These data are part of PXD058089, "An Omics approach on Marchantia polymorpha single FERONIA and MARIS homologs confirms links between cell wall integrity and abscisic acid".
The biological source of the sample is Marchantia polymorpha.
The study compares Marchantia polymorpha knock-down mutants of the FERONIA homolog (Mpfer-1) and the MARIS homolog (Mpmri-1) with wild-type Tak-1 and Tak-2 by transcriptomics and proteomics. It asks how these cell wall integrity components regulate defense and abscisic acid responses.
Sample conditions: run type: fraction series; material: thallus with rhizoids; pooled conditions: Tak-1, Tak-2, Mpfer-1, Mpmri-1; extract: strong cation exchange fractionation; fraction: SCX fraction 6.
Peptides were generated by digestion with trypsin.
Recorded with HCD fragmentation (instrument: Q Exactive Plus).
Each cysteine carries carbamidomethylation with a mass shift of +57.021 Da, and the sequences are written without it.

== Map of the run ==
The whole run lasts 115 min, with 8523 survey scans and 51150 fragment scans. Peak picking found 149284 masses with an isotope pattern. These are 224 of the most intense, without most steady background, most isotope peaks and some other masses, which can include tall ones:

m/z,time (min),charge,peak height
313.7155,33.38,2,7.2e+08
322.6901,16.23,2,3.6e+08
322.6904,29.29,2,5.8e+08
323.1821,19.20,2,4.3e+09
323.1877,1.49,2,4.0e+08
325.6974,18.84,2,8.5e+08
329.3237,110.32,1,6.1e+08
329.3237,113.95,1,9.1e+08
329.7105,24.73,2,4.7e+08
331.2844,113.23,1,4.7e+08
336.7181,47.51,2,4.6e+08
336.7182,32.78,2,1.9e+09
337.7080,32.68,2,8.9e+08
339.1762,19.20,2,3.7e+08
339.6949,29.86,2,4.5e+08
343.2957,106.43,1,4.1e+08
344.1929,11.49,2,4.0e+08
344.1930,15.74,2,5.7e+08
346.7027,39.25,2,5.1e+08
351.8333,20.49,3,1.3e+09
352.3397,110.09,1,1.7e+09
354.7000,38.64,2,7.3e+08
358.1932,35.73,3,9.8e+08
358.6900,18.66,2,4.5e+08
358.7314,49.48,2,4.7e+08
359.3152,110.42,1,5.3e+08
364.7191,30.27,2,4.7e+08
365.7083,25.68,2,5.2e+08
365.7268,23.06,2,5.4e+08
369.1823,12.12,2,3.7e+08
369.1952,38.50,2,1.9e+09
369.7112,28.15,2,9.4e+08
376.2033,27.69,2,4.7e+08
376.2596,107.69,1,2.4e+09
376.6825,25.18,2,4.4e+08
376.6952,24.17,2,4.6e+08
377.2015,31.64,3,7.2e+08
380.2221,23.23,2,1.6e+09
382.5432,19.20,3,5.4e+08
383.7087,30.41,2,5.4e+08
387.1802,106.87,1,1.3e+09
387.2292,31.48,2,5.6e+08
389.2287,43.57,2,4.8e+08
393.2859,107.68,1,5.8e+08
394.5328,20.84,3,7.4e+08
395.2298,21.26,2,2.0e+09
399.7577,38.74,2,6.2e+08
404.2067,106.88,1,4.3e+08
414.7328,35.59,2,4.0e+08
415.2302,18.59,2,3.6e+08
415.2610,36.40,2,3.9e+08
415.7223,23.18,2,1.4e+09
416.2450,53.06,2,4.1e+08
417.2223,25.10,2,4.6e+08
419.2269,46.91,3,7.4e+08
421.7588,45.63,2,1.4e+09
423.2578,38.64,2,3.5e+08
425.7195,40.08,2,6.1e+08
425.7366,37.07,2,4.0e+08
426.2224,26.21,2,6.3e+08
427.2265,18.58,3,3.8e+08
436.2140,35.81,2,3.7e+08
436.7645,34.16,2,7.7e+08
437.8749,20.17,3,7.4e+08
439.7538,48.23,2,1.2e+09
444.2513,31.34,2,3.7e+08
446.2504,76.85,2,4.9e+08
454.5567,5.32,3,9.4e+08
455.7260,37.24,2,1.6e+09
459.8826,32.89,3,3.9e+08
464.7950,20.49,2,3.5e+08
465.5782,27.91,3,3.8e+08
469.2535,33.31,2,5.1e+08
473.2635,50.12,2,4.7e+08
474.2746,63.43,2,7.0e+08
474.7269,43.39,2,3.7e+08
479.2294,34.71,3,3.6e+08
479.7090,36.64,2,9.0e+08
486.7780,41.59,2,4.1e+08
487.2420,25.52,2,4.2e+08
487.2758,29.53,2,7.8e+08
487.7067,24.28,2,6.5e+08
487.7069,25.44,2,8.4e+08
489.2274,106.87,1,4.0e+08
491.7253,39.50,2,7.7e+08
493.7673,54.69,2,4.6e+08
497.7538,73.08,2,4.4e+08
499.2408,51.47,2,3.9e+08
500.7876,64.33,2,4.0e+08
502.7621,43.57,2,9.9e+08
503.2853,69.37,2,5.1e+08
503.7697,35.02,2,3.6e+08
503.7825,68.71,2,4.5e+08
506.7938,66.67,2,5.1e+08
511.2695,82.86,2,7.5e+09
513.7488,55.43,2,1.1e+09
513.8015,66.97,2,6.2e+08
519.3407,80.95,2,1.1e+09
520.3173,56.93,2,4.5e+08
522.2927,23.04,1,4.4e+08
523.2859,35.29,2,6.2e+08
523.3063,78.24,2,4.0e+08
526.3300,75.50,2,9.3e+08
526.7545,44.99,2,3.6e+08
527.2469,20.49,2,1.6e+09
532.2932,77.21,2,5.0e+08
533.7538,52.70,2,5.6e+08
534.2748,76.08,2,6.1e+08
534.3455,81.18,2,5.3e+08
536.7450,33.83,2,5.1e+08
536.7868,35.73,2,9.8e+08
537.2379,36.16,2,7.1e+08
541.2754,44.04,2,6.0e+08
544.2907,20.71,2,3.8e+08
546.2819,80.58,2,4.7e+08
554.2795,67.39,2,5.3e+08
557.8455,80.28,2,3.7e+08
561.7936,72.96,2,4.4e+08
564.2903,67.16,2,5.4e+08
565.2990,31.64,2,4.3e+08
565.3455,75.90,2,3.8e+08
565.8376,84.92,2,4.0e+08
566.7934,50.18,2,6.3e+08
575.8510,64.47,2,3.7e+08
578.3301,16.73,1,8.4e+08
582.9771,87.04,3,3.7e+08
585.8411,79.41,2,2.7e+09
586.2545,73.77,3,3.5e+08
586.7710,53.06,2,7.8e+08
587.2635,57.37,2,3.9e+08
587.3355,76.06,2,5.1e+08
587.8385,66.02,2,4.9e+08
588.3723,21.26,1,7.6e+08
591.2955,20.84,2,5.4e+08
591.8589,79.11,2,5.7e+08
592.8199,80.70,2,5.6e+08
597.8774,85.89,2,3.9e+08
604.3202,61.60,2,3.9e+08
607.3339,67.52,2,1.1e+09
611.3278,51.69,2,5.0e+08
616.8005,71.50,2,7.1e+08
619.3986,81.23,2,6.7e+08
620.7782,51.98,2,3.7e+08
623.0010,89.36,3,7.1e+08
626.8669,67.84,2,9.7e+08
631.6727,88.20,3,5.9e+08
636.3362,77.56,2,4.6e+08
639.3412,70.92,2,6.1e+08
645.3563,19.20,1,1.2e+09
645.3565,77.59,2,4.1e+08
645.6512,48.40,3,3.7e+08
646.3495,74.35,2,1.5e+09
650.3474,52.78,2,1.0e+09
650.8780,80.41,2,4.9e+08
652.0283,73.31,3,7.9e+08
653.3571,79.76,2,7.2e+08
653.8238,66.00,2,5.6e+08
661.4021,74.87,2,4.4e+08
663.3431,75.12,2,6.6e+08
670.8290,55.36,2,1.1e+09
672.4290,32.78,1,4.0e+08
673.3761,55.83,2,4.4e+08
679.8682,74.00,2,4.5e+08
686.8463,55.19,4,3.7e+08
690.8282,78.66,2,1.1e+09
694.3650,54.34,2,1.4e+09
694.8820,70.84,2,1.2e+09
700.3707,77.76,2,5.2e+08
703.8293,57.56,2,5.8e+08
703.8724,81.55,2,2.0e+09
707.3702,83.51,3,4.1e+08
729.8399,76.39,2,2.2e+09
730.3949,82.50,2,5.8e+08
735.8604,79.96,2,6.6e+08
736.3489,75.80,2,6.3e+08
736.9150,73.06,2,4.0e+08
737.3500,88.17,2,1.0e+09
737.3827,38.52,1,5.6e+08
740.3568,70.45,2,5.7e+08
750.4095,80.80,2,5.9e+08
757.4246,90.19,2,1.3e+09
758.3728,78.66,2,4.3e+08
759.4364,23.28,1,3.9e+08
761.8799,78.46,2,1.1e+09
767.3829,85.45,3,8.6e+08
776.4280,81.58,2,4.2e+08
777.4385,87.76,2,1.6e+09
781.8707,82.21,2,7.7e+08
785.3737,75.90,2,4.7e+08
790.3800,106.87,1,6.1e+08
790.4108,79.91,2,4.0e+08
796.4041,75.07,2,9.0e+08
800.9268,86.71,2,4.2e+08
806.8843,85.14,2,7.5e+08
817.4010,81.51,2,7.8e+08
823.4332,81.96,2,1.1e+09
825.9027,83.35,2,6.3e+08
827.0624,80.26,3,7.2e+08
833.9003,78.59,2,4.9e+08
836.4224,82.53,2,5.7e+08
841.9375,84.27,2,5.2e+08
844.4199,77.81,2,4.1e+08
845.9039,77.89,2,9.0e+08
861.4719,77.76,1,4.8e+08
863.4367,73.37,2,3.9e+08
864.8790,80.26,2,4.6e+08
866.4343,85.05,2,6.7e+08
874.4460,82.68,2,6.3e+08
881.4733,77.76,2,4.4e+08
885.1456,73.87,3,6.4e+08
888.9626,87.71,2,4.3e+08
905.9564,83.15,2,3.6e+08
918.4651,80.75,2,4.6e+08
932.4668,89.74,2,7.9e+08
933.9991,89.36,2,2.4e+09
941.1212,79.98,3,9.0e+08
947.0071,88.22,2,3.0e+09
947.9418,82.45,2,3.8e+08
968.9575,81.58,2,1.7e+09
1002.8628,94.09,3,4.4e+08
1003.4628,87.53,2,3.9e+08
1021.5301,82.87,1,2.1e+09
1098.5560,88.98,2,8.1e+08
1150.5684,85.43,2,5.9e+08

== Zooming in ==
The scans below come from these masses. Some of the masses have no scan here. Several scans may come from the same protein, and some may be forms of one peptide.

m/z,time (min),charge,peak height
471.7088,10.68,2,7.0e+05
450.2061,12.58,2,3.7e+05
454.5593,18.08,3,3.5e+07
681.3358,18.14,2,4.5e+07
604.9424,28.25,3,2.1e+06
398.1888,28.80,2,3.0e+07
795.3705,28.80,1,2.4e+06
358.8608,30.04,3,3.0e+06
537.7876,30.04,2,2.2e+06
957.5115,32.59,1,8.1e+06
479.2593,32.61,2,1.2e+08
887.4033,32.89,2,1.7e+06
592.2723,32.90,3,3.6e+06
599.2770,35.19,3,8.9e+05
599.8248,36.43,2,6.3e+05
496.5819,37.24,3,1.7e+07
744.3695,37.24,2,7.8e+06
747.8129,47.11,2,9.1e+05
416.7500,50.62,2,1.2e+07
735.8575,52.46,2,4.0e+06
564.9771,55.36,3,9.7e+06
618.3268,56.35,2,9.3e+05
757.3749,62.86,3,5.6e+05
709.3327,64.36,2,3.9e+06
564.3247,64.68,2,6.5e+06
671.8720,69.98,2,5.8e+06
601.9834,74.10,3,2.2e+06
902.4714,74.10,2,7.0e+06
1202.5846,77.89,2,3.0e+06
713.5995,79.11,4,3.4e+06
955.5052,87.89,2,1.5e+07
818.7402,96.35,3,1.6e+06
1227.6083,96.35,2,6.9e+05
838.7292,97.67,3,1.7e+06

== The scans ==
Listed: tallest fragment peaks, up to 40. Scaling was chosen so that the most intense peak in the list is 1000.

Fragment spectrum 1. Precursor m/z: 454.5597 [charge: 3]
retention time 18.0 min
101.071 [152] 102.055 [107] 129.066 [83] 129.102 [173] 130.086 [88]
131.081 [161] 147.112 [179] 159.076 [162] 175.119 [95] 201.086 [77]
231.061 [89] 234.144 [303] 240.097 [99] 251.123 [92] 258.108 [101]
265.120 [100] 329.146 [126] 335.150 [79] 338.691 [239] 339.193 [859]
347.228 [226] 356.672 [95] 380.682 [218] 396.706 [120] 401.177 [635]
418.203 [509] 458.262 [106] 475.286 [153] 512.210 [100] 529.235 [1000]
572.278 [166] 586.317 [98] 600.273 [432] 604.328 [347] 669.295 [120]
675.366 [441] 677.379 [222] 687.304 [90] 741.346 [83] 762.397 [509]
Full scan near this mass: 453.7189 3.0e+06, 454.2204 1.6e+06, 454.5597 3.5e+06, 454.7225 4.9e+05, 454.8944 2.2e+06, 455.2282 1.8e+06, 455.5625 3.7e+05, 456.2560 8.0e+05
Sequence: REDQASAEQLSK
P(correct): 0.99
Close rivals: none
Assigned peaks: {"b4": 529.235, "b3": 401.177, "y7": 762.397, "y6": 675.366, "b5": 600.273, "y5": 604.328, "y2": 234.144, "y3": 347.228, "y1": 147.112, "y1-H2O": 129.102, "a5": 572.278, "int. AS": 159.076, "int. AS-CO": 131.081, "y4": 475.286, "Imm-Q": 101.071, "int. AEQ": 329.146, "b6-H2O": 669.295, "Imm-E": 102.055, "y4-NH3": 458.262, "int. EQ": 258.108, "b4^2": 265.120, "b4-NH3": 512.210, "int. EQ-H2O": 240.097, "y5-H2O": 586.317, "b6": 687.304, "y1-NH3": 130.086, "b6-H2O^2": 335.150, "int. AE": 201.086}

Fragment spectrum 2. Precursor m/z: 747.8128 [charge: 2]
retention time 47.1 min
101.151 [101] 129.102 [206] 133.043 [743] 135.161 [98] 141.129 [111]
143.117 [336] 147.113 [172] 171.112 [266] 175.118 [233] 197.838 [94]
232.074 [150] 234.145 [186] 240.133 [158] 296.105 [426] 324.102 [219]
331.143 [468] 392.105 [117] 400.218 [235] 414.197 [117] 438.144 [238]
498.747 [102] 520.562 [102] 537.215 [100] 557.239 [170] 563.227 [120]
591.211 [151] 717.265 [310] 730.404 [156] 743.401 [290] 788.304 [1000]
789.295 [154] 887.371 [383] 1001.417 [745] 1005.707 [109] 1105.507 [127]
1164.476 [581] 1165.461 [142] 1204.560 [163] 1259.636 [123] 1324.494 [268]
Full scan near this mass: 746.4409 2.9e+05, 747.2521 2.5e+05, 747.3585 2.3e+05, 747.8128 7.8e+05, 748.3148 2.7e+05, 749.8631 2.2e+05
Sequence: VACYNVACCYSK
P(correct): 0.99
Close rivals: none
Assigned peaks: {"y6": 788.304, "y8": 1001.417, "Imm-C(cam)": 133.043, "y9": 1164.476, "b3": 331.143, "int. CY-CO": 296.105, "y7": 887.371, "a2": 143.117, "y5": 717.265, "y10": 1324.494, "b2": 171.112, "int. CYN": 438.144, "int. CY": 324.102, "y1-H2O": 129.102, "y2": 234.145, "y1": 147.113, "y4": 557.239, "int. AC": 232.074, "int. ACC": 392.105}

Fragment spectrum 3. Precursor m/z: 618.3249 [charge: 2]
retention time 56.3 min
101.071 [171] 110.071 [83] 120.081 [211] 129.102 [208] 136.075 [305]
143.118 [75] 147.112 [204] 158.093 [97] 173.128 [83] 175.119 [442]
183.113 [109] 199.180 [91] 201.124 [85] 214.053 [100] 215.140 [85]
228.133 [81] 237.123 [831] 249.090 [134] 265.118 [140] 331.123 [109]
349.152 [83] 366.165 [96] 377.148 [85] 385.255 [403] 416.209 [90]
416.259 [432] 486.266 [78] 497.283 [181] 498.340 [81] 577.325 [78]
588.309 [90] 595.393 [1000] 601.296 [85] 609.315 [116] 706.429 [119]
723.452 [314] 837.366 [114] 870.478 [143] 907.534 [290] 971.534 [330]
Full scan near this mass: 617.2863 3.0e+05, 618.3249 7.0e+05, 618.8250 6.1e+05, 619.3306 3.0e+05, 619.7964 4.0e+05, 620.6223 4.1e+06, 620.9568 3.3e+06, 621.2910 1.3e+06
Sequence: TYTM(ox)QPLPLR
P(correct): 0.99
Close rivals: none
Assigned peaks: {"y5": 595.393, "a2": 237.123, "y1": 175.119, "y3": 385.255, "y8": 971.534, "y6": 723.452, "Imm-Y": 136.075, "y8-CH4SO": 907.534, "Imm-Q": 101.071, "b2": 265.118, "int. TM(ox)": 249.090, "y6-NH3": 706.429, "y1-NH3": 158.093, "b3": 366.165, "int. TM(ox)Q": 377.148, "y4": 498.340, "y8^2": 486.266}

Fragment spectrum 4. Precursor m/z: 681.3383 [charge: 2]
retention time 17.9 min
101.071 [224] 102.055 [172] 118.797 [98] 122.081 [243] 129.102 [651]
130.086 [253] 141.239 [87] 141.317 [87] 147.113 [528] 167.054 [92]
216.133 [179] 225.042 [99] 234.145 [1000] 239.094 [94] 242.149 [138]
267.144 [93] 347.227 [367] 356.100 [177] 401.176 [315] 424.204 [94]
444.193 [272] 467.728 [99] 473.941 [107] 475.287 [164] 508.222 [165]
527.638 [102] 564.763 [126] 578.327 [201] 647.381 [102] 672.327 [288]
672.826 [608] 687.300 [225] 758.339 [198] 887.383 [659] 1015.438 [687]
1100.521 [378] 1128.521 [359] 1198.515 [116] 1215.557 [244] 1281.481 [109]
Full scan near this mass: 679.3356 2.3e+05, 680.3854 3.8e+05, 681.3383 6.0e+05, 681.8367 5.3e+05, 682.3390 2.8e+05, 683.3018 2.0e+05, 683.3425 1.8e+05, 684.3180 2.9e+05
The same neutral mass as scan 1, in a different charge state and at about the same time. Shared peaks include that scan's b3, b6, y1, y2, y3 and y4.
Sequence: REDQASAEQLSK
P(correct): 0.99
Close rivals: none
Assigned peaks: {"y2": 234.145, "b9": 1015.438, "b8": 887.383, "y1-H2O": 129.102, "precursor-NH3^2": 672.826, "y1": 147.113, "a10": 1100.521, "y3": 347.227, "b10": 1128.521, "b3": 401.176, "precursor-H2O^2": 672.327, "b8^2": 444.193, "y1-NH3": 130.086, "b11": 1215.557, "b6": 687.300, "Imm-Q": 101.071, "b7": 758.339, "y2-H2O": 216.133, "Imm-E": 102.055, "b9^2": 508.222, "y4": 475.287, "int. QL": 242.149, "b10^2": 564.763, "b11-NH3": 1198.515}

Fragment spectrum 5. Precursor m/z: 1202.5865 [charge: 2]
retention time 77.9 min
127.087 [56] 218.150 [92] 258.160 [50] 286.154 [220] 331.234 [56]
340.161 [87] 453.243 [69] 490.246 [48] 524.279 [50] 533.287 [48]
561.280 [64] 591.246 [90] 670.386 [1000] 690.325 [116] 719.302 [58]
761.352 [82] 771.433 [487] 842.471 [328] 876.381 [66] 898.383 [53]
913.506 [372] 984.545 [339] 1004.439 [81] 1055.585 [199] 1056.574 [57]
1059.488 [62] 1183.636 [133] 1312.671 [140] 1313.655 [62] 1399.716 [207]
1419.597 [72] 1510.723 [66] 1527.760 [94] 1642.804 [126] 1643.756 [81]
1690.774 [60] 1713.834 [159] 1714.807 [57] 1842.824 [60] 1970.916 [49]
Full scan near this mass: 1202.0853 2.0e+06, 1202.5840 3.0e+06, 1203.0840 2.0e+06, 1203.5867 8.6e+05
Sequence: VWFGAEADQSEQAAAATPNQIAK picked at isotope +1
P(correct): 0.99
Close rivals: none
Assigned peaks: {"y6": 670.386, "y7": 771.433, "y9": 913.506, "y10": 984.545, "y8": 842.471, "b2": 286.154, "y14": 1399.716, "y11": 1055.585, "y17": 1713.834, "y13": 1312.671, "y12": 1183.636, "y16": 1642.804, "b6": 690.325, "y15": 1527.760, "y2": 218.150, "int. PNQ": 340.161, "b7": 761.352, "b9": 1004.439, "b13": 1419.597, "int. PNQI": 453.243, "y15-NH3": 1510.723, "b8": 876.381, "b5": 561.280, "y21^2": 1059.488, "y3": 331.234, "a2": 258.160, "int. PNQIA": 524.279, "y20": 1970.916, "b4": 490.246, "a5": 533.287}

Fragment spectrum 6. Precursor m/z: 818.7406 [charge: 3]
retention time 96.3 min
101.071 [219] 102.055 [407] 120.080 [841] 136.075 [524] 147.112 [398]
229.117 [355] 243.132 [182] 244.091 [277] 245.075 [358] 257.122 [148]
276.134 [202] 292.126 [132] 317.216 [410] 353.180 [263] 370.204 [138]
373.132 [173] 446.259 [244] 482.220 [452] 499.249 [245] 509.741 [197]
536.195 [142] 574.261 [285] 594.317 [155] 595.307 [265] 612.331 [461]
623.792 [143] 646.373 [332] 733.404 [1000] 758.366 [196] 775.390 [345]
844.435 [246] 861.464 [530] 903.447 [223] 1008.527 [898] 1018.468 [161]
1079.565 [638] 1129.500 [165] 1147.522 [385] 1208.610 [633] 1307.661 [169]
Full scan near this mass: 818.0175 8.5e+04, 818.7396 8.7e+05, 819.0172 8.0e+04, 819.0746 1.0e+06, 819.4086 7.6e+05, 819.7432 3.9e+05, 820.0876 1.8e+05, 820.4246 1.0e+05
Sequence: QQLELYQDEVEAFQSSLEGLK
P(correct): 0.99
Close rivals: none
Assigned peaks: {"y7": 733.404, "y9": 1008.527, "Imm-F": 120.080, "y10": 1079.565, "y11": 1208.610, "y8": 861.464, "Imm-Y": 136.075, "b5": 612.331, "b4-NH3": 482.220, "y3": 317.216, "Imm-E": 102.055, "y1": 147.112, "b9": 1147.522, "int. DE": 245.075, "int. EV": 229.117, "b6": 775.390, "y6": 646.373, "int. QD": 244.091, "b5-NH3": 595.307, "b3-NH3": 353.180, "y8-NH3": 844.435, "b4": 499.249, "y4": 446.259, "b7": 903.447, "a1": 101.071, "int. FQ": 276.134, "b6-NH3": 758.366, "int. LE": 243.132, "int. QDE": 373.132, "y12": 1307.661, "b9-H2O": 1129.500, "b8": 1018.468, "b5-H2O": 594.317, "b2": 257.122, "int. YQDE": 536.195, "b3": 370.204, "int. YQ": 292.126}

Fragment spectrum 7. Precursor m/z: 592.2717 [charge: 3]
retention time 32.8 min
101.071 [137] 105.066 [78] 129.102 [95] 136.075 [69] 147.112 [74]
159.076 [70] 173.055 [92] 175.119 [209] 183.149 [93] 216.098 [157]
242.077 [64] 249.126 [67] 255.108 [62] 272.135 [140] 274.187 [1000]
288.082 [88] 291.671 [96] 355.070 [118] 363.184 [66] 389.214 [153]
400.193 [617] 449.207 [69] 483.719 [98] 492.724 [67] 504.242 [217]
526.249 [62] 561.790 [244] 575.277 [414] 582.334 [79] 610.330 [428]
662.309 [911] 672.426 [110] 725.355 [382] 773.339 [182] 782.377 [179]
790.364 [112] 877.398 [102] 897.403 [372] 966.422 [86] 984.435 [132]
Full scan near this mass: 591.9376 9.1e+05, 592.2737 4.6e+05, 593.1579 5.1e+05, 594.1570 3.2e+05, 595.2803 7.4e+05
Sequence: DRQPLDGDSQSADDVR picked at isotope +1
P(correct): 0.99
Close rivals: none
Assigned peaks: {"y2": 274.187, "y6": 662.309, "b3": 400.193, "b5": 610.330, "y5": 575.277, "b6": 725.355, "b8": 897.403, "y4": 504.242, "y1": 175.119, "y7-NH3": 773.339, "b7": 782.377, "int. SQ": 216.098, "y3": 389.214, "b2": 272.135, "Imm-Q": 101.071, "b9": 984.435, "y7": 790.364, "y8": 877.398, "b9-H2O^2": 483.719, "int. DG": 173.055, "int. DGD": 288.082, "b9-H2O": 966.422, "a5": 582.334, "int. SA": 159.076, "b8^2": 449.207, "b9^2": 492.724, "b4^2": 249.126, "b6^2": 363.184, "b2-NH3": 255.108}

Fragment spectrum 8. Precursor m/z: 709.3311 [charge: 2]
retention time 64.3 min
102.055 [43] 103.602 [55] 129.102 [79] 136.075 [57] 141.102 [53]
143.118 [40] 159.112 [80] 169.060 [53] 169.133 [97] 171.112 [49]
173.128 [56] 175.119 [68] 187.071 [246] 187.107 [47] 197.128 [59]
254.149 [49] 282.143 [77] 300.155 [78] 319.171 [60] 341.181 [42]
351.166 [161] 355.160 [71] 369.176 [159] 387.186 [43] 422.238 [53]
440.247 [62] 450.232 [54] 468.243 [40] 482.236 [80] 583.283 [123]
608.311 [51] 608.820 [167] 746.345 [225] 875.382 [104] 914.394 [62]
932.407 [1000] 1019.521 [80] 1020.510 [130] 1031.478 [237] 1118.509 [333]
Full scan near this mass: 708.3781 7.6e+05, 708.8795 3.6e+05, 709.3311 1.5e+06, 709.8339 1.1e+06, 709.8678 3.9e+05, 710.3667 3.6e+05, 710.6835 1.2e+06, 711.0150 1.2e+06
Sequence: EGLSVGEYTYSGR
P(correct): 0.99
Close rivals: none
Assigned peaks: {"y8": 932.407, "y10": 1118.509, "b2": 187.071, "y9": 1031.478, "y6": 746.345, "b4-H2O": 369.176, "y5": 583.283, "y7": 875.382, "int. SV-CO": 159.112, "y4": 482.236, "b3": 300.155, "b3-H2O": 282.143, "y1": 175.119, "y8-H2O": 914.394, "y3": 319.171, "Imm-Y": 136.075, "b2-H2O": 169.060, "int. GL": 171.112, "int. SV": 187.107, "a1": 102.055, "b4": 387.186, "int. GL-CO": 143.118, "b5-H2O": 468.243}

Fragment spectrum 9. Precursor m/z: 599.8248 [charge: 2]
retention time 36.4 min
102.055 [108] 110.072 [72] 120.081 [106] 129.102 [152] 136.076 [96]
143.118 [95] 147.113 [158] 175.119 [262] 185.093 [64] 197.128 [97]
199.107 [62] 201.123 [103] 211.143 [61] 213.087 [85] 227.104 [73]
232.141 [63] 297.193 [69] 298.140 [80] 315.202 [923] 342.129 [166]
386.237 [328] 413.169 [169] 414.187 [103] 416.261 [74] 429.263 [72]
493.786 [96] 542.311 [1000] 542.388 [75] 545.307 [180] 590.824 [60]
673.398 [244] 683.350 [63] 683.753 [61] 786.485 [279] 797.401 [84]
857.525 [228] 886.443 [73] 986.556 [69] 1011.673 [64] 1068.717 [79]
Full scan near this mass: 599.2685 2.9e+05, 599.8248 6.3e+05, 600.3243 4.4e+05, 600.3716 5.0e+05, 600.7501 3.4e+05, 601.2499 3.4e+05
Sequence: DPEAIKEQIR
P(correct): 0.99
Close rivals: none
Assigned peaks: {"y9^2": 542.311, "y6": 786.485, "y1": 175.119, "y5": 673.398, "y7": 857.525, "y4": 545.307, "b4": 413.169, "b3": 342.129, "Imm-E": 102.055, "y8^2": 493.786, "b2": 213.087, "int. PEA": 298.140, "y3": 416.261, "int. PE": 227.104, "y7^2": 429.263, "y8": 986.556, "a2": 185.093, "int. PE-CO": 199.107, "precursor-H2O^2": 590.824}

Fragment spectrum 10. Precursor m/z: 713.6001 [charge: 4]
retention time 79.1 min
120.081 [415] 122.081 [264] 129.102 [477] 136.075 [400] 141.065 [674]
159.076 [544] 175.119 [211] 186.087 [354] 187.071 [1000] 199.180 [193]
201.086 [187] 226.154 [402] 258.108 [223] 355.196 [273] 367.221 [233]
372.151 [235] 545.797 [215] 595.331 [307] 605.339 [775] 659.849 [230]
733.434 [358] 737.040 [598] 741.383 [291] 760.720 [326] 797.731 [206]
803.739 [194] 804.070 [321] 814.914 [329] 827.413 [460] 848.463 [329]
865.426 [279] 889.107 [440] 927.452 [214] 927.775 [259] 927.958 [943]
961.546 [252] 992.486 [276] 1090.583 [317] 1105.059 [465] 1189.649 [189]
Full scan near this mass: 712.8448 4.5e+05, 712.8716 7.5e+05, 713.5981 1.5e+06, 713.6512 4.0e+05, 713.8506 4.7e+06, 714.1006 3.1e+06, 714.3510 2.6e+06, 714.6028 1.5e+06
Sequence: ADANAEAPKEPEFYEVELDKPYGLR
P(correct): 0.99
Close rivals: none
Assigned peaks: {"b2": 187.071, "y15^2": 927.958, "y5": 605.339, "y18^3": 737.040, "a2": 159.076, "y18^2": 1105.059, "y21^3": 827.413, "y23^3": 889.107, "Imm-F": 120.081, "int. PK": 226.154, "Imm-Y": 136.075, "y6": 733.434, "int. AN": 186.087, "y7": 848.463, "y13^2": 814.914, "y19^3": 760.720, "y20^3 isotope": 804.070, "y9": 1090.583, "y10^2": 595.331, "y12^2": 741.383, "y22^3": 865.426, "y16^2": 992.486, "int. PKE": 355.196, "y8": 961.546, "b4": 372.151, "y6^2": 367.221, "y11^2": 659.849, "b3": 258.108, "y9^2": 545.797, "y24^3": 927.452, "y1": 175.119, "y20^3": 803.739, "y10": 1189.649, "int. AE": 201.086}

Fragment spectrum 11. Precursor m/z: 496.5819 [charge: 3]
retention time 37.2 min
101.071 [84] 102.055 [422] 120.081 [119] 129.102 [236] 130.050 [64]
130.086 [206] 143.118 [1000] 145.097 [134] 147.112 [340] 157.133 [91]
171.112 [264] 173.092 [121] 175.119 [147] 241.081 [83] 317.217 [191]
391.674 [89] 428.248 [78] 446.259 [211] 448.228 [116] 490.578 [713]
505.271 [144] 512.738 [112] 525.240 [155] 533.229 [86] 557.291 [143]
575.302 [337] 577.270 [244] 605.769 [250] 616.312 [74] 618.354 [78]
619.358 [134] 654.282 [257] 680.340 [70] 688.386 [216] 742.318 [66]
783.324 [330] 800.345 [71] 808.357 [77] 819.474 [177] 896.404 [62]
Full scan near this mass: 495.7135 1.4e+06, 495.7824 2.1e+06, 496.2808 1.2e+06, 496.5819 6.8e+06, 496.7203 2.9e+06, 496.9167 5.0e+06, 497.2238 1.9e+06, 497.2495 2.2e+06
Sequence: QQREEELEEGLK
P(correct): 0.99
Close rivals: none
Assigned peaks: {"int. GL-CO": 143.118, "precursor-H2O^3": 490.578, "Imm-E": 102.055, "y1": 147.112, "y5": 575.302, "b6-NH3": 783.324, "int. GL": 171.112, "b5-NH3": 654.282, "b10-H2O^2": 605.769, "y1-H2O": 129.102, "y6": 688.386, "y4": 446.259, "y1-NH3": 130.086, "y3": 317.217, "b4-NH3": 525.240, "y5-H2O": 557.291, "b8-H2O^2": 512.738, "b6-H2O^2": 391.674, "a1": 101.071, "y4-H2O": 428.248, "y10^2": 616.312, "b6": 800.345, "y11^2": 680.340, "b7-NH3": 896.404}

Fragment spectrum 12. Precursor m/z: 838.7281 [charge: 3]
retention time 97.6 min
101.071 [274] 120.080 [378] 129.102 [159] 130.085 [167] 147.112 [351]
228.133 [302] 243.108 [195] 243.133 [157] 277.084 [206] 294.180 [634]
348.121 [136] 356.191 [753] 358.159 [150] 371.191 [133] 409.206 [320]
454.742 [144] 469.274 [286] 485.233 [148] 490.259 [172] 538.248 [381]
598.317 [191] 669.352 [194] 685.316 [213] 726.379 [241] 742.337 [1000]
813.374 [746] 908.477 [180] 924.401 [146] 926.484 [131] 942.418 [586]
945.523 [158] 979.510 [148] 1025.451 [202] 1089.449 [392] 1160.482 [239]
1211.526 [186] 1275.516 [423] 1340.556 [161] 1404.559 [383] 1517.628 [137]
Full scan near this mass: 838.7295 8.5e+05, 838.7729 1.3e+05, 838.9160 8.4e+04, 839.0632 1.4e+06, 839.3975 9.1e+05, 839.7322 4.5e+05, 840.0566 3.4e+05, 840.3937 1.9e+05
Sequence: LNQIEAGLSALEDAM(ox)EAGFEDFK
P(correct): 0.99
Close rivals: none
Assigned peaks: {"y6": 742.337, "b3": 356.191, "y7": 813.374, "y2": 294.180, "y8": 942.418, "y11": 1275.516, "y9": 1089.449, "y12": 1404.559, "y4": 538.248, "Imm-F": 120.080, "y1": 147.112, "y3": 409.206, "b2": 228.133, "b4": 469.274, "Imm-Q": 101.071, "b7": 726.379, "y10": 1160.482, "y5": 685.316, "int. M(ox)E": 277.084, "y9-CH4SO": 1025.451, "int. NQ": 243.108, "b6": 669.352, "b5": 598.317, "b9-H2O": 908.477, "y1-NH3": 130.085, "y12-CH4SO": 1340.556, "y1-H2O": 129.102, "int. IE": 243.133, "int. LED": 358.159, "b10-H2O": 979.510, "int. NQIE": 485.233, "y8-H2O": 924.401, "y13": 1517.628, "int. AM(ox)E": 348.121, "int. QIE": 371.191, "b9": 926.484}

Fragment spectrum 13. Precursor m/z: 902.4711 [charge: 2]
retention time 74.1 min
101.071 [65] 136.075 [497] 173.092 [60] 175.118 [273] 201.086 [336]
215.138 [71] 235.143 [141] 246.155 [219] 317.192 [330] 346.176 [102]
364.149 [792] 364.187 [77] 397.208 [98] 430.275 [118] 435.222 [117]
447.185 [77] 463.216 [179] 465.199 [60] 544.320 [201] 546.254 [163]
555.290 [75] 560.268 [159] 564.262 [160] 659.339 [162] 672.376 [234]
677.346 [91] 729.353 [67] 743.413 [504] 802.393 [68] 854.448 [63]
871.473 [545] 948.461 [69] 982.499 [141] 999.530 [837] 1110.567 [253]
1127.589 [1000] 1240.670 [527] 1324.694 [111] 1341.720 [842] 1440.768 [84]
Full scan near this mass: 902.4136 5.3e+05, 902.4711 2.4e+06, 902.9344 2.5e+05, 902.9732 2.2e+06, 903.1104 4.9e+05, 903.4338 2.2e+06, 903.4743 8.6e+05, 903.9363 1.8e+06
Sequence: AEYVTLQQQAQNLAAR
P(correct): 0.99
Close rivals: none
Assigned peaks: {"y10": 1127.589, "y12": 1341.720, "y9": 999.530, "b3": 364.149, "y8": 871.473, "y11": 1240.670, "y7": 743.413, "Imm-Y": 136.075, "b2": 201.086, "y3": 317.192, "y1": 175.118, "y10-NH3": 1110.567, "y6": 672.376, "y2": 246.155, "y5": 544.320, "b4": 463.216, "b5-H2O": 546.254, "b6-H2O": 659.339, "b5": 564.262, "y9-NH3": 982.499, "y4": 430.275, "a4": 435.222, "y12-NH3": 1324.694, "int. YVT-H2O": 346.176, "b6": 677.346, "int. YVT": 364.187, "int. TL": 215.138, "Imm-Q": 101.071, "y8-NH3": 854.448, "a2": 173.092}

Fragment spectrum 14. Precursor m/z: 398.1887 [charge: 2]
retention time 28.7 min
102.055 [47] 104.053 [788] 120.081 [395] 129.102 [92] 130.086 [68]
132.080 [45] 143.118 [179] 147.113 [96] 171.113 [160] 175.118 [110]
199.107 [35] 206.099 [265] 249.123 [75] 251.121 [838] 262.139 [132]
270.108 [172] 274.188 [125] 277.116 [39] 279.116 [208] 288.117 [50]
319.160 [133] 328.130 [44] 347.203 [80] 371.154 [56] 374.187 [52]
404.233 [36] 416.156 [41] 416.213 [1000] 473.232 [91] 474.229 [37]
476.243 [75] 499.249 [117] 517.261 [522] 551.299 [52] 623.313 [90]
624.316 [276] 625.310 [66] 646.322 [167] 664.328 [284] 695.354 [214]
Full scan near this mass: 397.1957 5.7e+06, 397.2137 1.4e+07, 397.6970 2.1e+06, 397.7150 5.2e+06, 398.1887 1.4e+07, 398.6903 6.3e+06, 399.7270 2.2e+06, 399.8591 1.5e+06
Sequence: MFTPGDK
P(correct): 0.99
Close rivals: none
Assigned peaks: {"y4": 416.213, "a2": 251.121, "Imm-M": 104.053, "y5": 517.261, "Imm-F": 120.081, "y6": 664.328, "b2": 279.116, "int. PGD": 270.108, "y6-H2O": 646.322, "int. TP-CO": 171.113, "y3": 319.160, "y2": 262.139, "y5-H2O": 499.249, "y1": 147.113, "y1-H2O": 129.102, "int. FT": 249.123, "y1-NH3": 130.086, "int. TPGD": 371.154, "int. TP": 199.107}

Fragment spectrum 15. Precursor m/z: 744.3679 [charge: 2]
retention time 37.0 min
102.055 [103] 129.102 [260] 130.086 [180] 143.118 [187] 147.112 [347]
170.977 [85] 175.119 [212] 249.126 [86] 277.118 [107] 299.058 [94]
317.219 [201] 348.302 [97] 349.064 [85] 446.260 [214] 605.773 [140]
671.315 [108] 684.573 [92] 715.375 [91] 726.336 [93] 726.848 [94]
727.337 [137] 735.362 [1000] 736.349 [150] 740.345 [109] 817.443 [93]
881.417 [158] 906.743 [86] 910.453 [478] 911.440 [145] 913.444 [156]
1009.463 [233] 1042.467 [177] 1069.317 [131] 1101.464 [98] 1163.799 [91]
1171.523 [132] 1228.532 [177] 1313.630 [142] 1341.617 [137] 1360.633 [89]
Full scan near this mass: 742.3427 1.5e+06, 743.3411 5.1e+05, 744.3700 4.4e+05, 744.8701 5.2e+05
The same neutral mass as scan 11, at another charge and at about the same time. Recurring here: scan 11's y1, y3 and y4.
Sequence: QQREEELEEGLK
P(correct): 0.98
Close rivals: none
Assigned peaks: {"precursor-H2O^2": 735.362, "y1": 147.112, "y1-H2O": 129.102, "y4": 446.260, "y3": 317.219, "y1-NH3": 130.086, "b8": 1042.467, "b10": 1228.532, "b7": 913.444, "a11": 1313.630, "b10-H2O^2": 605.773, "b11": 1341.617, "b9": 1171.523, "b5": 671.315, "Imm-E": 102.055, "y7": 817.443}

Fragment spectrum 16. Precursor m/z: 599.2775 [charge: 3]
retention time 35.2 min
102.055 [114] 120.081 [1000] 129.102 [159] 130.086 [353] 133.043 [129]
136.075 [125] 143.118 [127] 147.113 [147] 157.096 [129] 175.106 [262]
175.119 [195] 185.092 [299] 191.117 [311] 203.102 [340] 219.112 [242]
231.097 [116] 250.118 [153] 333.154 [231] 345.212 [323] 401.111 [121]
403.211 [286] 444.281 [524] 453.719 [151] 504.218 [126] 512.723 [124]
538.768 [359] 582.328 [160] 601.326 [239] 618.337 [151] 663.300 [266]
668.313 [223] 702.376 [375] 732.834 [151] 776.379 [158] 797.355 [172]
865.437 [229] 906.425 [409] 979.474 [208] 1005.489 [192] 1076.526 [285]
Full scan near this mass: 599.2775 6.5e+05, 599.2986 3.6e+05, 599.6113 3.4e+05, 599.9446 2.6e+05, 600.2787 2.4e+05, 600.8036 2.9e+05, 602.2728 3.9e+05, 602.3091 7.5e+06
Sequence: TTEECVAVCQSKPMR
P(correct): 0.99
Close rivals: none
Assigned peaks: {"y7": 906.425, "y9^2": 538.768, "b2": 203.102, "b2-H2O": 185.092, "y3": 403.211, "y9": 1076.526, "a2": 175.106, "y11^2": 668.313, "y1": 175.119, "y8": 1005.489, "y13^2": 797.355, "y12^2": 732.834, "y7^2": 453.719, "y5": 618.337, "Imm-C(cam)": 133.043, "int. CQSK": 504.218, "Imm-E": 102.055}
Another precursor seems to contribute: FANYTGAQPTK, charge 2, m/z 599.30; its peaks: y1 147.113, b2 219.112, b3 333.154, y3 345.212, y6 601.326, y7 702.376, y8 865.437, y9 979.474

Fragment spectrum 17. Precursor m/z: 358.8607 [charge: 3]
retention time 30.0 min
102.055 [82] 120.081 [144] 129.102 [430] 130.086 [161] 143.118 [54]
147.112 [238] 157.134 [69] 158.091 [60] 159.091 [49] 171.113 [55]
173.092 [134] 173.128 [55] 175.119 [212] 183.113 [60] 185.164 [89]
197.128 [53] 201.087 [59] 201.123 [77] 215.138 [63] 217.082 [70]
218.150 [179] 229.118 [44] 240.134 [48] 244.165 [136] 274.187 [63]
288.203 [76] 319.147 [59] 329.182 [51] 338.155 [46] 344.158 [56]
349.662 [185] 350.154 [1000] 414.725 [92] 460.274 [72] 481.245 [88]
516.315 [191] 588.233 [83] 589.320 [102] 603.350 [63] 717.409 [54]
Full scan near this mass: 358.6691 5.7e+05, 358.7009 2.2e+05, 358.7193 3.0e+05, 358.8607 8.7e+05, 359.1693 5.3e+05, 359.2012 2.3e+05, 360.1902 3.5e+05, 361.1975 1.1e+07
Sequence: LDEKELEAK
P(correct): 0.99
Close rivals: none
Assigned peaks: {"y1-H2O": 129.102, "y1": 147.112, "y2": 218.150, "y1-NH3": 130.086, "y5": 589.320, "y7-H2O^2": 414.725, "y8^2": 481.245, "Imm-E": 102.055, "a2": 201.123, "y4": 460.274, "y6": 717.409, "y3-H2O": 329.182, "b2": 229.118}

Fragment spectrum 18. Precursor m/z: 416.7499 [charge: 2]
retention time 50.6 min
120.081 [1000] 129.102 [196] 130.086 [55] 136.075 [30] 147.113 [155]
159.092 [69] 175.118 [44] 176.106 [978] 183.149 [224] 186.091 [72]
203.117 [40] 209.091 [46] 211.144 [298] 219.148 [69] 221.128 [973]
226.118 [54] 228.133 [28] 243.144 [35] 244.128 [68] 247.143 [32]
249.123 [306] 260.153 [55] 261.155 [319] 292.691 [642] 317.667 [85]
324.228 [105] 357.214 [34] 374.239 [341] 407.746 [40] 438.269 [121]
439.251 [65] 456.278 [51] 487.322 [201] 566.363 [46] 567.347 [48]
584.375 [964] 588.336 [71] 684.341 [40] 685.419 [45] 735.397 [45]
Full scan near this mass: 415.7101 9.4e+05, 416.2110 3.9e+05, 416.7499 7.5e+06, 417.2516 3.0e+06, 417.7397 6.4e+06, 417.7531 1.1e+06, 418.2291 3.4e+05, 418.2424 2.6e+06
Sequence: FTPLLNK
P(correct): 0.99
Close rivals: none
Assigned peaks: {"Imm-F": 120.081, "a2": 221.128, "y5": 584.375, "y5^2": 292.691, "y3": 374.239, "y2": 261.155, "b2": 249.123, "int. PL": 211.144, "int. PL-CO": 183.149, "y4": 487.322, "y1-H2O": 129.102, "y1": 147.113, "int. PLLN": 438.269, "int. PLL": 324.228, "y2-NH3": 244.128, "y1-NH3": 130.086, "y5-NH3": 567.347, "y6": 685.419, "precursor-H2O^2": 407.746, "y2-H2O": 243.144, "y3-NH3": 357.214, "int. LN": 228.133}

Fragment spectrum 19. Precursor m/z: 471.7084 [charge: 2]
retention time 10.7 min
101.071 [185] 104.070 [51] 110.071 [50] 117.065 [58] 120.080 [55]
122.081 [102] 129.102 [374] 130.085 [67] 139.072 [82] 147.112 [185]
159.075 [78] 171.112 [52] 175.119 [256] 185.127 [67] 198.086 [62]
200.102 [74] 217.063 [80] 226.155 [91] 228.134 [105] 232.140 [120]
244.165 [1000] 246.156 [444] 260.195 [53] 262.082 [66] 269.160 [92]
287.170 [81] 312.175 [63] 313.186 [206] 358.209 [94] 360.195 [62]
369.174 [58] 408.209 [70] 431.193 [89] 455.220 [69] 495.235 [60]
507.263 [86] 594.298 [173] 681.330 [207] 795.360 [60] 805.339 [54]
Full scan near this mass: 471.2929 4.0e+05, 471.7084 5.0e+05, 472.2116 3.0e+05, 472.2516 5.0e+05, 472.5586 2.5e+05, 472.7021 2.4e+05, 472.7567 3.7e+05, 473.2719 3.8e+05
Sequence: M(ox)NSSFQGR
P(correct): 0.99
Close rivals: none
Assigned peaks: {"y1": 175.119, "y6": 681.330, "Imm-Q": 101.071, "y5": 594.298, "y2": 232.140, "y4": 507.263, "b2": 262.082, "b2-CH4SO": 198.086, "y3": 360.195, "y7": 795.360, "Imm-F": 120.080}

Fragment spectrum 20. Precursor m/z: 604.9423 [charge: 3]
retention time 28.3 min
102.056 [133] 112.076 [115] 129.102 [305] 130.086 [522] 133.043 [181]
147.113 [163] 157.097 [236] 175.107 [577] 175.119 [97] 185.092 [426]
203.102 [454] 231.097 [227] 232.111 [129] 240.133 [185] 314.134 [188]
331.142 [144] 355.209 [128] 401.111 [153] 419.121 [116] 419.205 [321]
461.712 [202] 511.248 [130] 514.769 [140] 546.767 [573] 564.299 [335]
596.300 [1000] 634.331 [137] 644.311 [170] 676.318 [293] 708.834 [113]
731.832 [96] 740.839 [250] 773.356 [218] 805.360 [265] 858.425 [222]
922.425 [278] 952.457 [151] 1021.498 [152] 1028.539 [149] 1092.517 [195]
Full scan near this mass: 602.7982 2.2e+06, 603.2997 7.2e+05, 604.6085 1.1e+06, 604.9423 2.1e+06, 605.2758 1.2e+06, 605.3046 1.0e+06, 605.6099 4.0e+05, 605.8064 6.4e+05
Sequence: TTEECVAVCQSKPM(ox)R picked at isotope +1
P(correct): 0.95
Close rivals: none
Assigned peaks: {"y10^2": 596.300, "a2": 175.107, "y9^2": 546.767, "b2": 203.102, "b2-H2O": 185.092, "y10-CH4SO^2": 564.299, "y3": 419.205, "y11^2": 676.318, "y7": 922.425, "y13^2": 805.360, "y12^2": 740.839, "int. TE": 231.097, "y7-CH4SO": 858.425, "y13-CH4SO^2": 773.356, "y7^2": 461.712, "y9": 1092.517, "b3-H2O": 314.134, "Imm-C(cam)": 133.043, "int. EEC-H2O": 401.111, "y8": 1021.498, "int. CVA": 331.142, "y9-CH4SO^2": 514.769, "y5": 634.331, "Imm-E": 102.056, "y8^2": 511.248, "y3-CH4SO": 355.209, "int. EEC": 419.121, "y12-CH4SO^2": 708.834, "y1": 175.119, "y12-H2O^2": 731.832}

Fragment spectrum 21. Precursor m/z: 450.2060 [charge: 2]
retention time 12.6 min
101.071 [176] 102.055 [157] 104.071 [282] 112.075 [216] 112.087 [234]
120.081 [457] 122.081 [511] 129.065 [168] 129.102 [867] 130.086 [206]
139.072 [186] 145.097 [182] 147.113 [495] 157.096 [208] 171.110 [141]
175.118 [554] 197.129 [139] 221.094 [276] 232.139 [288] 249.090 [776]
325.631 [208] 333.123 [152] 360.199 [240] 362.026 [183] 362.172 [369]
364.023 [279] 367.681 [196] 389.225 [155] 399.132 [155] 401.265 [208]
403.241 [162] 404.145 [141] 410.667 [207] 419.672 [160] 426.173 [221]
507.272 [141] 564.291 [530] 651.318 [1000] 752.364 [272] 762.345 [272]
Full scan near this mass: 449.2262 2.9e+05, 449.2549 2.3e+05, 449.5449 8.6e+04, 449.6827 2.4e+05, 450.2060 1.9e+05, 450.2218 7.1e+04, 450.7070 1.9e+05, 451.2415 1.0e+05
Sequence: M(ox)TSGFQGR
P(correct): 0.99
Close rivals: none
Assigned peaks: {"y6": 651.318, "b2": 249.090, "y1": 175.118, "y5": 564.291, "Imm-F": 120.081, "y2": 232.139, "a2": 221.094, "y7": 752.364, "y3": 360.199, "Imm-R-NH3": 112.087, "y7-H2O^2": 367.681, "Imm-Q": 101.071, "y4": 507.272}

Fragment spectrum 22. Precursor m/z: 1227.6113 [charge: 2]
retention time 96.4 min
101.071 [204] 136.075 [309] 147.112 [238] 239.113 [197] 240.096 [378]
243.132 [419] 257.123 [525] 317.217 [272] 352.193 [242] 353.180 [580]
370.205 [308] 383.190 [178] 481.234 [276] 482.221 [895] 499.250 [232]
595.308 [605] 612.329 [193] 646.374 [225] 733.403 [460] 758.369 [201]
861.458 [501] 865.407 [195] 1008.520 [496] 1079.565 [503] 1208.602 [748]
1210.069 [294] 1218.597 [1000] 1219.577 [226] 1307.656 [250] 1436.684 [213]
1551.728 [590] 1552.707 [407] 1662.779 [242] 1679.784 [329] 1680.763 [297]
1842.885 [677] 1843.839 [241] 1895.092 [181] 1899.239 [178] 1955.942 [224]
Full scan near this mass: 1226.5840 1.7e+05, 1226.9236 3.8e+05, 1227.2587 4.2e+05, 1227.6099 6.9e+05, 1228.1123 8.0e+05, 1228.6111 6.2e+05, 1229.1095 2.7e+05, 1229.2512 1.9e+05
The same neutral mass as scan 6, in a different charge state and at about the same time. Recurring here: that scan's y3, y6, y7, y8, y9, y10, y11 and y12.
Sequence: QQLELYQDEVEAFQSSLEGLK
P(correct): 0.99
Close rivals: none
Assigned peaks: {"precursor-H2O^2": 1218.597, "b4-NH3": 482.221, "y11": 1208.602, "y16": 1842.885, "b5-NH3": 595.308, "y14": 1551.728, "b3-NH3": 353.180, "b2": 257.123, "y10": 1079.565, "y8": 861.458, "y9": 1008.520, "y7": 733.403, "int. LE": 243.132, "b2-NH3": 240.096, "y15": 1679.784, "Imm-Y": 136.075, "b3": 370.205, "b4-H2O": 481.234, "y3": 317.217, "y12": 1307.656, "y15-NH3": 1662.779, "b3-H2O": 352.193, "y1": 147.112, "b4": 499.250, "y6": 646.374, "y17": 1955.942, "a1": 101.071, "b6-NH3": 758.369, "b2-H2O": 239.113, "b5": 612.329}

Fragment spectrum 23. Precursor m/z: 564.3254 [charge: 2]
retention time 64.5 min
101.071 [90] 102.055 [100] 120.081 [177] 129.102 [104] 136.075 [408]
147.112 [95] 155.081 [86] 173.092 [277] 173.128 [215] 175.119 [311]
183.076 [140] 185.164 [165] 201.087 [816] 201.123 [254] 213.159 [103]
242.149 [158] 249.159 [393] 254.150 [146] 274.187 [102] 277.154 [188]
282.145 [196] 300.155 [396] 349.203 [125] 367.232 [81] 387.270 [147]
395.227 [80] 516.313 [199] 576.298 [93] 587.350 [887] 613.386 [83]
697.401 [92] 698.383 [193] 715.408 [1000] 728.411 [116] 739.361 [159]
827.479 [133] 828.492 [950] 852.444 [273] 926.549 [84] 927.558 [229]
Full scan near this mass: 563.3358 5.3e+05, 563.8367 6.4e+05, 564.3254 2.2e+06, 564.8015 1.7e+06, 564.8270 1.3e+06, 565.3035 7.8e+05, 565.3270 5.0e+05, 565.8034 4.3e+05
Sequence: EAVLQAELVR
P(correct): 0.99
Close rivals: none
Assigned peaks: {"y6": 715.408, "y7": 828.492, "y5": 587.350, "b2": 201.087, "b3": 300.155, "y1": 175.119, "a2": 173.092, "y8": 927.558, "y4": 516.313, "b3-H2O": 282.145, "y6-NH3": 698.383, "int. VL-CO": 185.164, "int. LQ": 242.149, "y3": 387.270, "b2-H2O": 183.076, "y6-H2O^2": 349.203, "int. VL": 213.159, "y2": 274.187, "a1": 102.055, "y6-H2O": 697.401, "Imm-Q": 101.071, "b4-H2O": 395.227}

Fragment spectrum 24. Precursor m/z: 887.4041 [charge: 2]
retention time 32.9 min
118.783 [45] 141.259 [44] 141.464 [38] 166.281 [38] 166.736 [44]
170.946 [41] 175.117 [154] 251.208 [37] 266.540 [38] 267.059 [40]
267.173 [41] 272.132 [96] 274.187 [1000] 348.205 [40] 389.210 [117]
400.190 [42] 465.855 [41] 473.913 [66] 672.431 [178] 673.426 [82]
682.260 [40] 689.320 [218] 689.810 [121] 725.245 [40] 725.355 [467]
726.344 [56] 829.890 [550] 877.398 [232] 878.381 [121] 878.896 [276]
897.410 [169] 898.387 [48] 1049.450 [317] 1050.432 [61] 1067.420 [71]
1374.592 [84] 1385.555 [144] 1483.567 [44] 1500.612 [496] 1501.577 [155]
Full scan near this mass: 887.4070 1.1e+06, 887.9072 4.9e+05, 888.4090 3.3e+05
Sequence: DRQPLDGDSQSADDVR
P(correct): 0.99
Close rivals: none
Assigned peaks: {"y2": 274.187, "y15^2": 829.890, "b14": 1500.612, "b6": 725.355, "y10": 1049.450, "precursor-NH3^2": 878.896, "y8": 877.398, "b8": 897.410, "y1": 175.117, "precursor-H2O^2": 878.381, "y3": 389.210, "b2": 272.132, "y13": 1374.592, "b14-NH3": 1483.567, "b3": 400.190}

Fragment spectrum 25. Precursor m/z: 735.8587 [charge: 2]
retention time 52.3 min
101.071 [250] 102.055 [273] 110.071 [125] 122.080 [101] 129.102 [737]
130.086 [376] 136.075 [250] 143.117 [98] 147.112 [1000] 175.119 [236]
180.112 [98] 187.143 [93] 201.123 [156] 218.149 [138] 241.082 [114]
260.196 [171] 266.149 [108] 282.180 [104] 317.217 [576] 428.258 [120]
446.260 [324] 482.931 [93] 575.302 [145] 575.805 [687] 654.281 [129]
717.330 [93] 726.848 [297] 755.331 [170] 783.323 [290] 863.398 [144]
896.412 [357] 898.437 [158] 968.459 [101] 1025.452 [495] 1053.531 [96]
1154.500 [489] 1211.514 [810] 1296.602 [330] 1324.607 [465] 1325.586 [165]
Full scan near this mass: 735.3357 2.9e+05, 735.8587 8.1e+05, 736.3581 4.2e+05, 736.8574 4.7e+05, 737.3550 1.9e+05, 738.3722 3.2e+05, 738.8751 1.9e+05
Against scan 15, this peptide measures about 17.02 Da lighter. Recurring here: that scan's y1, y3 and y4. Shifted by that mass: scan 15's b5 to 654.281, b7 to 896.412, b8 to 1025.452, b9 to 1154.500, b10 to 1211.514.
Sequence: (pyro)-QQREEELEEGLK
P(correct): 0.99
Close rivals: none
Assigned peaks: {"y1": 147.112, "b10": 1211.514, "y1-H2O": 129.102, "y3": 317.217, "b8": 1025.452, "b9": 1154.500, "b11": 1324.607, "y1-NH3": 130.086, "b7": 896.412, "a11": 1296.602, "y4": 446.260, "precursor-H2O^2": 726.848, "b6": 783.323, "Imm-E": 102.055, "Imm-Q": 101.071, "y2": 260.196, "a6": 755.331, "y5": 575.302, "b5": 654.281}

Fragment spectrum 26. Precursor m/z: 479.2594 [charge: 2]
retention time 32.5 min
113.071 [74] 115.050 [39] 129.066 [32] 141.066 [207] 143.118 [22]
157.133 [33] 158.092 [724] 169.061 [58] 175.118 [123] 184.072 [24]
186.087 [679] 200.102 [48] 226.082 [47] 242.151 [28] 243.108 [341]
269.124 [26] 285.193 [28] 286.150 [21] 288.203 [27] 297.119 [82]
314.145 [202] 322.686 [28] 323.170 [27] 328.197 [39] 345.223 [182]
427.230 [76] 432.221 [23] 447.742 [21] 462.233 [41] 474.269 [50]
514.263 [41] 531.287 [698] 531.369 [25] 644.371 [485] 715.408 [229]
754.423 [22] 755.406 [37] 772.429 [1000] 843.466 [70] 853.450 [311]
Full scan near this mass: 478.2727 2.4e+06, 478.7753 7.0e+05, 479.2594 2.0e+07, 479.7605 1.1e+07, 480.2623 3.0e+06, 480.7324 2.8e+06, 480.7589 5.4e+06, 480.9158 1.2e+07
Sequence: NAGAIGEGIR
P(correct): 0.99
Close rivals: none
Assigned peaks: {"y8": 772.429, "a2": 158.092, "y5": 531.287, "b2": 186.087, "y6": 644.371, "b3": 243.108, "y7": 715.408, "b4": 314.145, "y3": 345.223, "y1": 175.118, "b4-NH3": 297.119, "b5": 427.230, "y9": 843.466, "b2-NH3": 169.061, "y4": 474.269, "int. AGA": 200.102, "b3-NH3": 226.082, "y5-NH3": 514.263, "y3-NH3": 328.197, "y8-NH3": 755.406, "int. AG": 129.066, "y6^2": 322.686, "int. GAI": 242.151, "y2": 288.203, "y8-H2O": 754.423, "a4": 286.150}

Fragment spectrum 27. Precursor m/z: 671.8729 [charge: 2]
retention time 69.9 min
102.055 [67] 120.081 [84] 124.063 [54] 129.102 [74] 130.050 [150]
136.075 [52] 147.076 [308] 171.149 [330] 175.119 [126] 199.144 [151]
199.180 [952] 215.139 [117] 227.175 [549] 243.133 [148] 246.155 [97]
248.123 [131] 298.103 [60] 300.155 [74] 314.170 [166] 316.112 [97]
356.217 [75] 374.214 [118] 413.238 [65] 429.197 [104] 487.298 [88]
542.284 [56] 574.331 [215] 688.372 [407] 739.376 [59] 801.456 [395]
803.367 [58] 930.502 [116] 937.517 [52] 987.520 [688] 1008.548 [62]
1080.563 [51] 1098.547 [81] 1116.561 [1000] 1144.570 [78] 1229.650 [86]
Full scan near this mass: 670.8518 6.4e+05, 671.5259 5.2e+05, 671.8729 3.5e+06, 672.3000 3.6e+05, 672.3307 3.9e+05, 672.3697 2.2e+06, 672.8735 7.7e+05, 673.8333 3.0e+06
Sequence: ILEGELNSLQAR
P(correct): 0.99
Close rivals: none
Assigned peaks: {"y10": 1116.561, "a2": 199.180, "y9": 987.520, "b2": 227.175, "y6": 688.372, "y7": 801.456, "y5": 574.331, "int. LE": 243.133, "y1": 175.119, "y3": 374.214, "int. LE-CO": 215.139, "y8": 930.502, "int. LEGE": 429.197, "y2": 246.155, "int. EGE": 316.112, "y4": 487.298, "y11": 1229.650, "y10-H2O": 1098.547, "b3": 356.217, "int. LEG": 300.155, "Imm-E": 102.055, "b4": 413.238, "int. EGE-H2O": 298.103, "b5": 542.284, "b10-NH3": 1080.563}
Another precursor seems to contribute: VVDLILHM(ox)ASTQ, charge 2, m/z 671.85; its peaks: y1 147.076, b2 199.144, y2 248.123, b3 314.170, y7 803.367, b8 937.517, b9 1008.548, y10 1144.570

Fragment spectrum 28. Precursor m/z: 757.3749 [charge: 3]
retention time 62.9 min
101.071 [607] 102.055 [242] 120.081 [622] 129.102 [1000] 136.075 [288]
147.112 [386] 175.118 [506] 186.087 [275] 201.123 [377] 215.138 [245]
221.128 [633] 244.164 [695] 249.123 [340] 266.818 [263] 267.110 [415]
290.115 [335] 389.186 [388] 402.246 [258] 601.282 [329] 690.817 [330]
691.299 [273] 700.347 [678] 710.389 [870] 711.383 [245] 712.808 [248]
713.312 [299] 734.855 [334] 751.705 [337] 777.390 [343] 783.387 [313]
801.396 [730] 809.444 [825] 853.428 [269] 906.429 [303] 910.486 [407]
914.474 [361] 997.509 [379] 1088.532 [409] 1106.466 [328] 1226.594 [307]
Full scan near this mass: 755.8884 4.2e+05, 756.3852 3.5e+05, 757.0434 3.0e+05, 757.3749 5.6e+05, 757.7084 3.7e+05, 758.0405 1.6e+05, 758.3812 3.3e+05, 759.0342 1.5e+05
Sequence: KEDDIVTIEDNSTVTVHEPK picked at isotope +1
P(correct): 0.85
Close rivals: KEDDIVTIEDN(deam)STVTVHEPK (confidence 0.05)
Deamidation and a 13C precursor both add about 1 Da.
Assigned peaks, taking the likeliest candidate: {"y1-H2O": 129.102, "y6": 710.389, "y7": 809.444, "b7": 801.396, "y2": 244.164, "b6": 700.347, "y8": 910.486, "y1": 147.112, "y9": 997.509, "b8": 914.474, "y13^2": 734.855, "b5": 601.282, "b7-H2O": 783.387, "y11": 1226.594, "Imm-E": 102.055}

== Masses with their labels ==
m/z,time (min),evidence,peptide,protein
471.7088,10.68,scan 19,M(ox)NSSFQGR,Kinesin motor domain-containing protein (A0AAF6ATM3)
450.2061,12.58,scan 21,M(ox)TSGFQGR,Kinesin motor domain-containing protein (A0AAF6ATM3)
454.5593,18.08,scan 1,REDQASAEQLSK,Uncharacterized protein (A0A176WG27)
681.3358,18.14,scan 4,REDQASAEQLSK,Uncharacterized protein (A0A176WG27)
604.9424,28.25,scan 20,TTEECVAVCQSKPM(ox)R picked at isotope +1,tRNA-binding domain-containing protein (A0A176W313)
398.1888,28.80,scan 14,MFTPGDK,Uncharacterized protein (A0A176WG27)
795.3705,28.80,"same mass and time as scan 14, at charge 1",MFTPGDK,Uncharacterized protein (A0A176WG27)
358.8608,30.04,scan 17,LDEKELEAK,starch synthase (A0AAF6AQA3)
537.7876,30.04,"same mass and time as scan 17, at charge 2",LDEKELEAK,starch synthase (A0AAF6AQA3)
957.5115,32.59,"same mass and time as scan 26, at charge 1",NAGAIGEGIR,Uncharacterized protein (A0A176WG27)
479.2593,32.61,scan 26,NAGAIGEGIR,Uncharacterized protein (A0A176WG27)
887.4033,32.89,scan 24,DRQPLDGDSQSADDVR,starch synthase (A0AAF6AQA3)
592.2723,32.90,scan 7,DRQPLDGDSQSADDVR picked at isotope +1,starch synthase (A0AAF6AQA3)
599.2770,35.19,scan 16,TTEECVAVCQSKPMR,tRNA-binding domain-containing protein (A0A176W313)
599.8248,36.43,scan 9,DPEAIKEQIR,Wbp11/ELF5/Saf1 N-terminal domain-containing protein (A0A176WBL2)
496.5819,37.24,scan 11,QQREEELEEGLK,Uncharacterized protein (A0A176WG27)
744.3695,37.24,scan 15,QQREEELEEGLK,Uncharacterized protein (A0A176WG27)
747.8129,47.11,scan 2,VACYNVACCYSK,Uncharacterized protein (A0A176WG27)
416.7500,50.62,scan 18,FTPLLNK,Uncharacterized protein (A0A176WG27)
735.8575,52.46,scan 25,(pyro)-QQREEELEEGLK,Uncharacterized protein (A0A176WG27)
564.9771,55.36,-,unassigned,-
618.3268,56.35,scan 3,TYTM(ox)QPLPLR,Kinesin motor domain-containing protein (A0AAF6ATM3)
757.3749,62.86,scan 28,KEDDIVTIEDNSTVTVHEPK picked at isotope +1,Kinesin motor domain-containing protein (A0AAF6ATM3)
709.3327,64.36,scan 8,EGLSVGEYTYSGR,Kinesin motor domain-containing protein (A0AAF6ATM3)
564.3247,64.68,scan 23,EAVLQAELVR,starch synthase (A0AAF6AQA3)
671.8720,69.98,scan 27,ILEGELNSLQAR,starch synthase (A0AAF6AQA3)
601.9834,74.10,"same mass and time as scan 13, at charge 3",AEYVTLQQQAQNLAAR,starch synthase (A0AAF6AQA3)
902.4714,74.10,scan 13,AEYVTLQQQAQNLAAR,starch synthase (A0AAF6AQA3)
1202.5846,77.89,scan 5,VWFGAEADQSEQAAAATPNQIAK picked at isotope +1,tRNA-binding domain-containing protein (A0A176W313)
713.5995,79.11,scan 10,ADANAEAPKEPEFYEVELDKPYGLR,Uncharacterized protein (A0A176WG27)
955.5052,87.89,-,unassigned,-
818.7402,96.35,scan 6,QQLELYQDEVEAFQSSLEGLK,starch synthase (A0AAF6AQA3)
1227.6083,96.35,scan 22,QQLELYQDEVEAFQSSLEGLK,starch synthase (A0AAF6AQA3)
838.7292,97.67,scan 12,LNQIEAGLSALEDAM(ox)EAGFEDFK,Uncharacterized protein (A0A176WG27)

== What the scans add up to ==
- Scans 1, 2, 4, 10, 11, 12, 14, 15, 18, 25 and 26: 8 peptides of Uncharacterized protein (AXG93_2278s1080, A0A176WG27). These scans cover residues 73-97, 122-128, 171-182, 185-194, 209-220, 249-283 and 300-306 of its 330 residues.
- Scans 3, 8, 19, 21 and 28: 5 peptides of Kinesin motor domain-containing protein (Mp_1g23880, A0AAF6ATM3). These scans cover residues 220-239, 299-308, 590-602, 725-732 and 751-758 of its 1030 residues.
- Scans 5, 16 and 20: 2 peptides of tRNA-binding domain-containing protein (AXG93_3911s1300, A0A176W313). These scans cover residues 198-220 and 233-247 of its 322 residues.
- Scans 6, 7, 13, 17, 22, 23, 24 and 27: 6 peptides of starch synthase (Mp_1g14910, A0AAF6AQA3). These scans cover residues 95-110, 272-292, 299-314, 394-403 and 479-499 of its 1082 residues.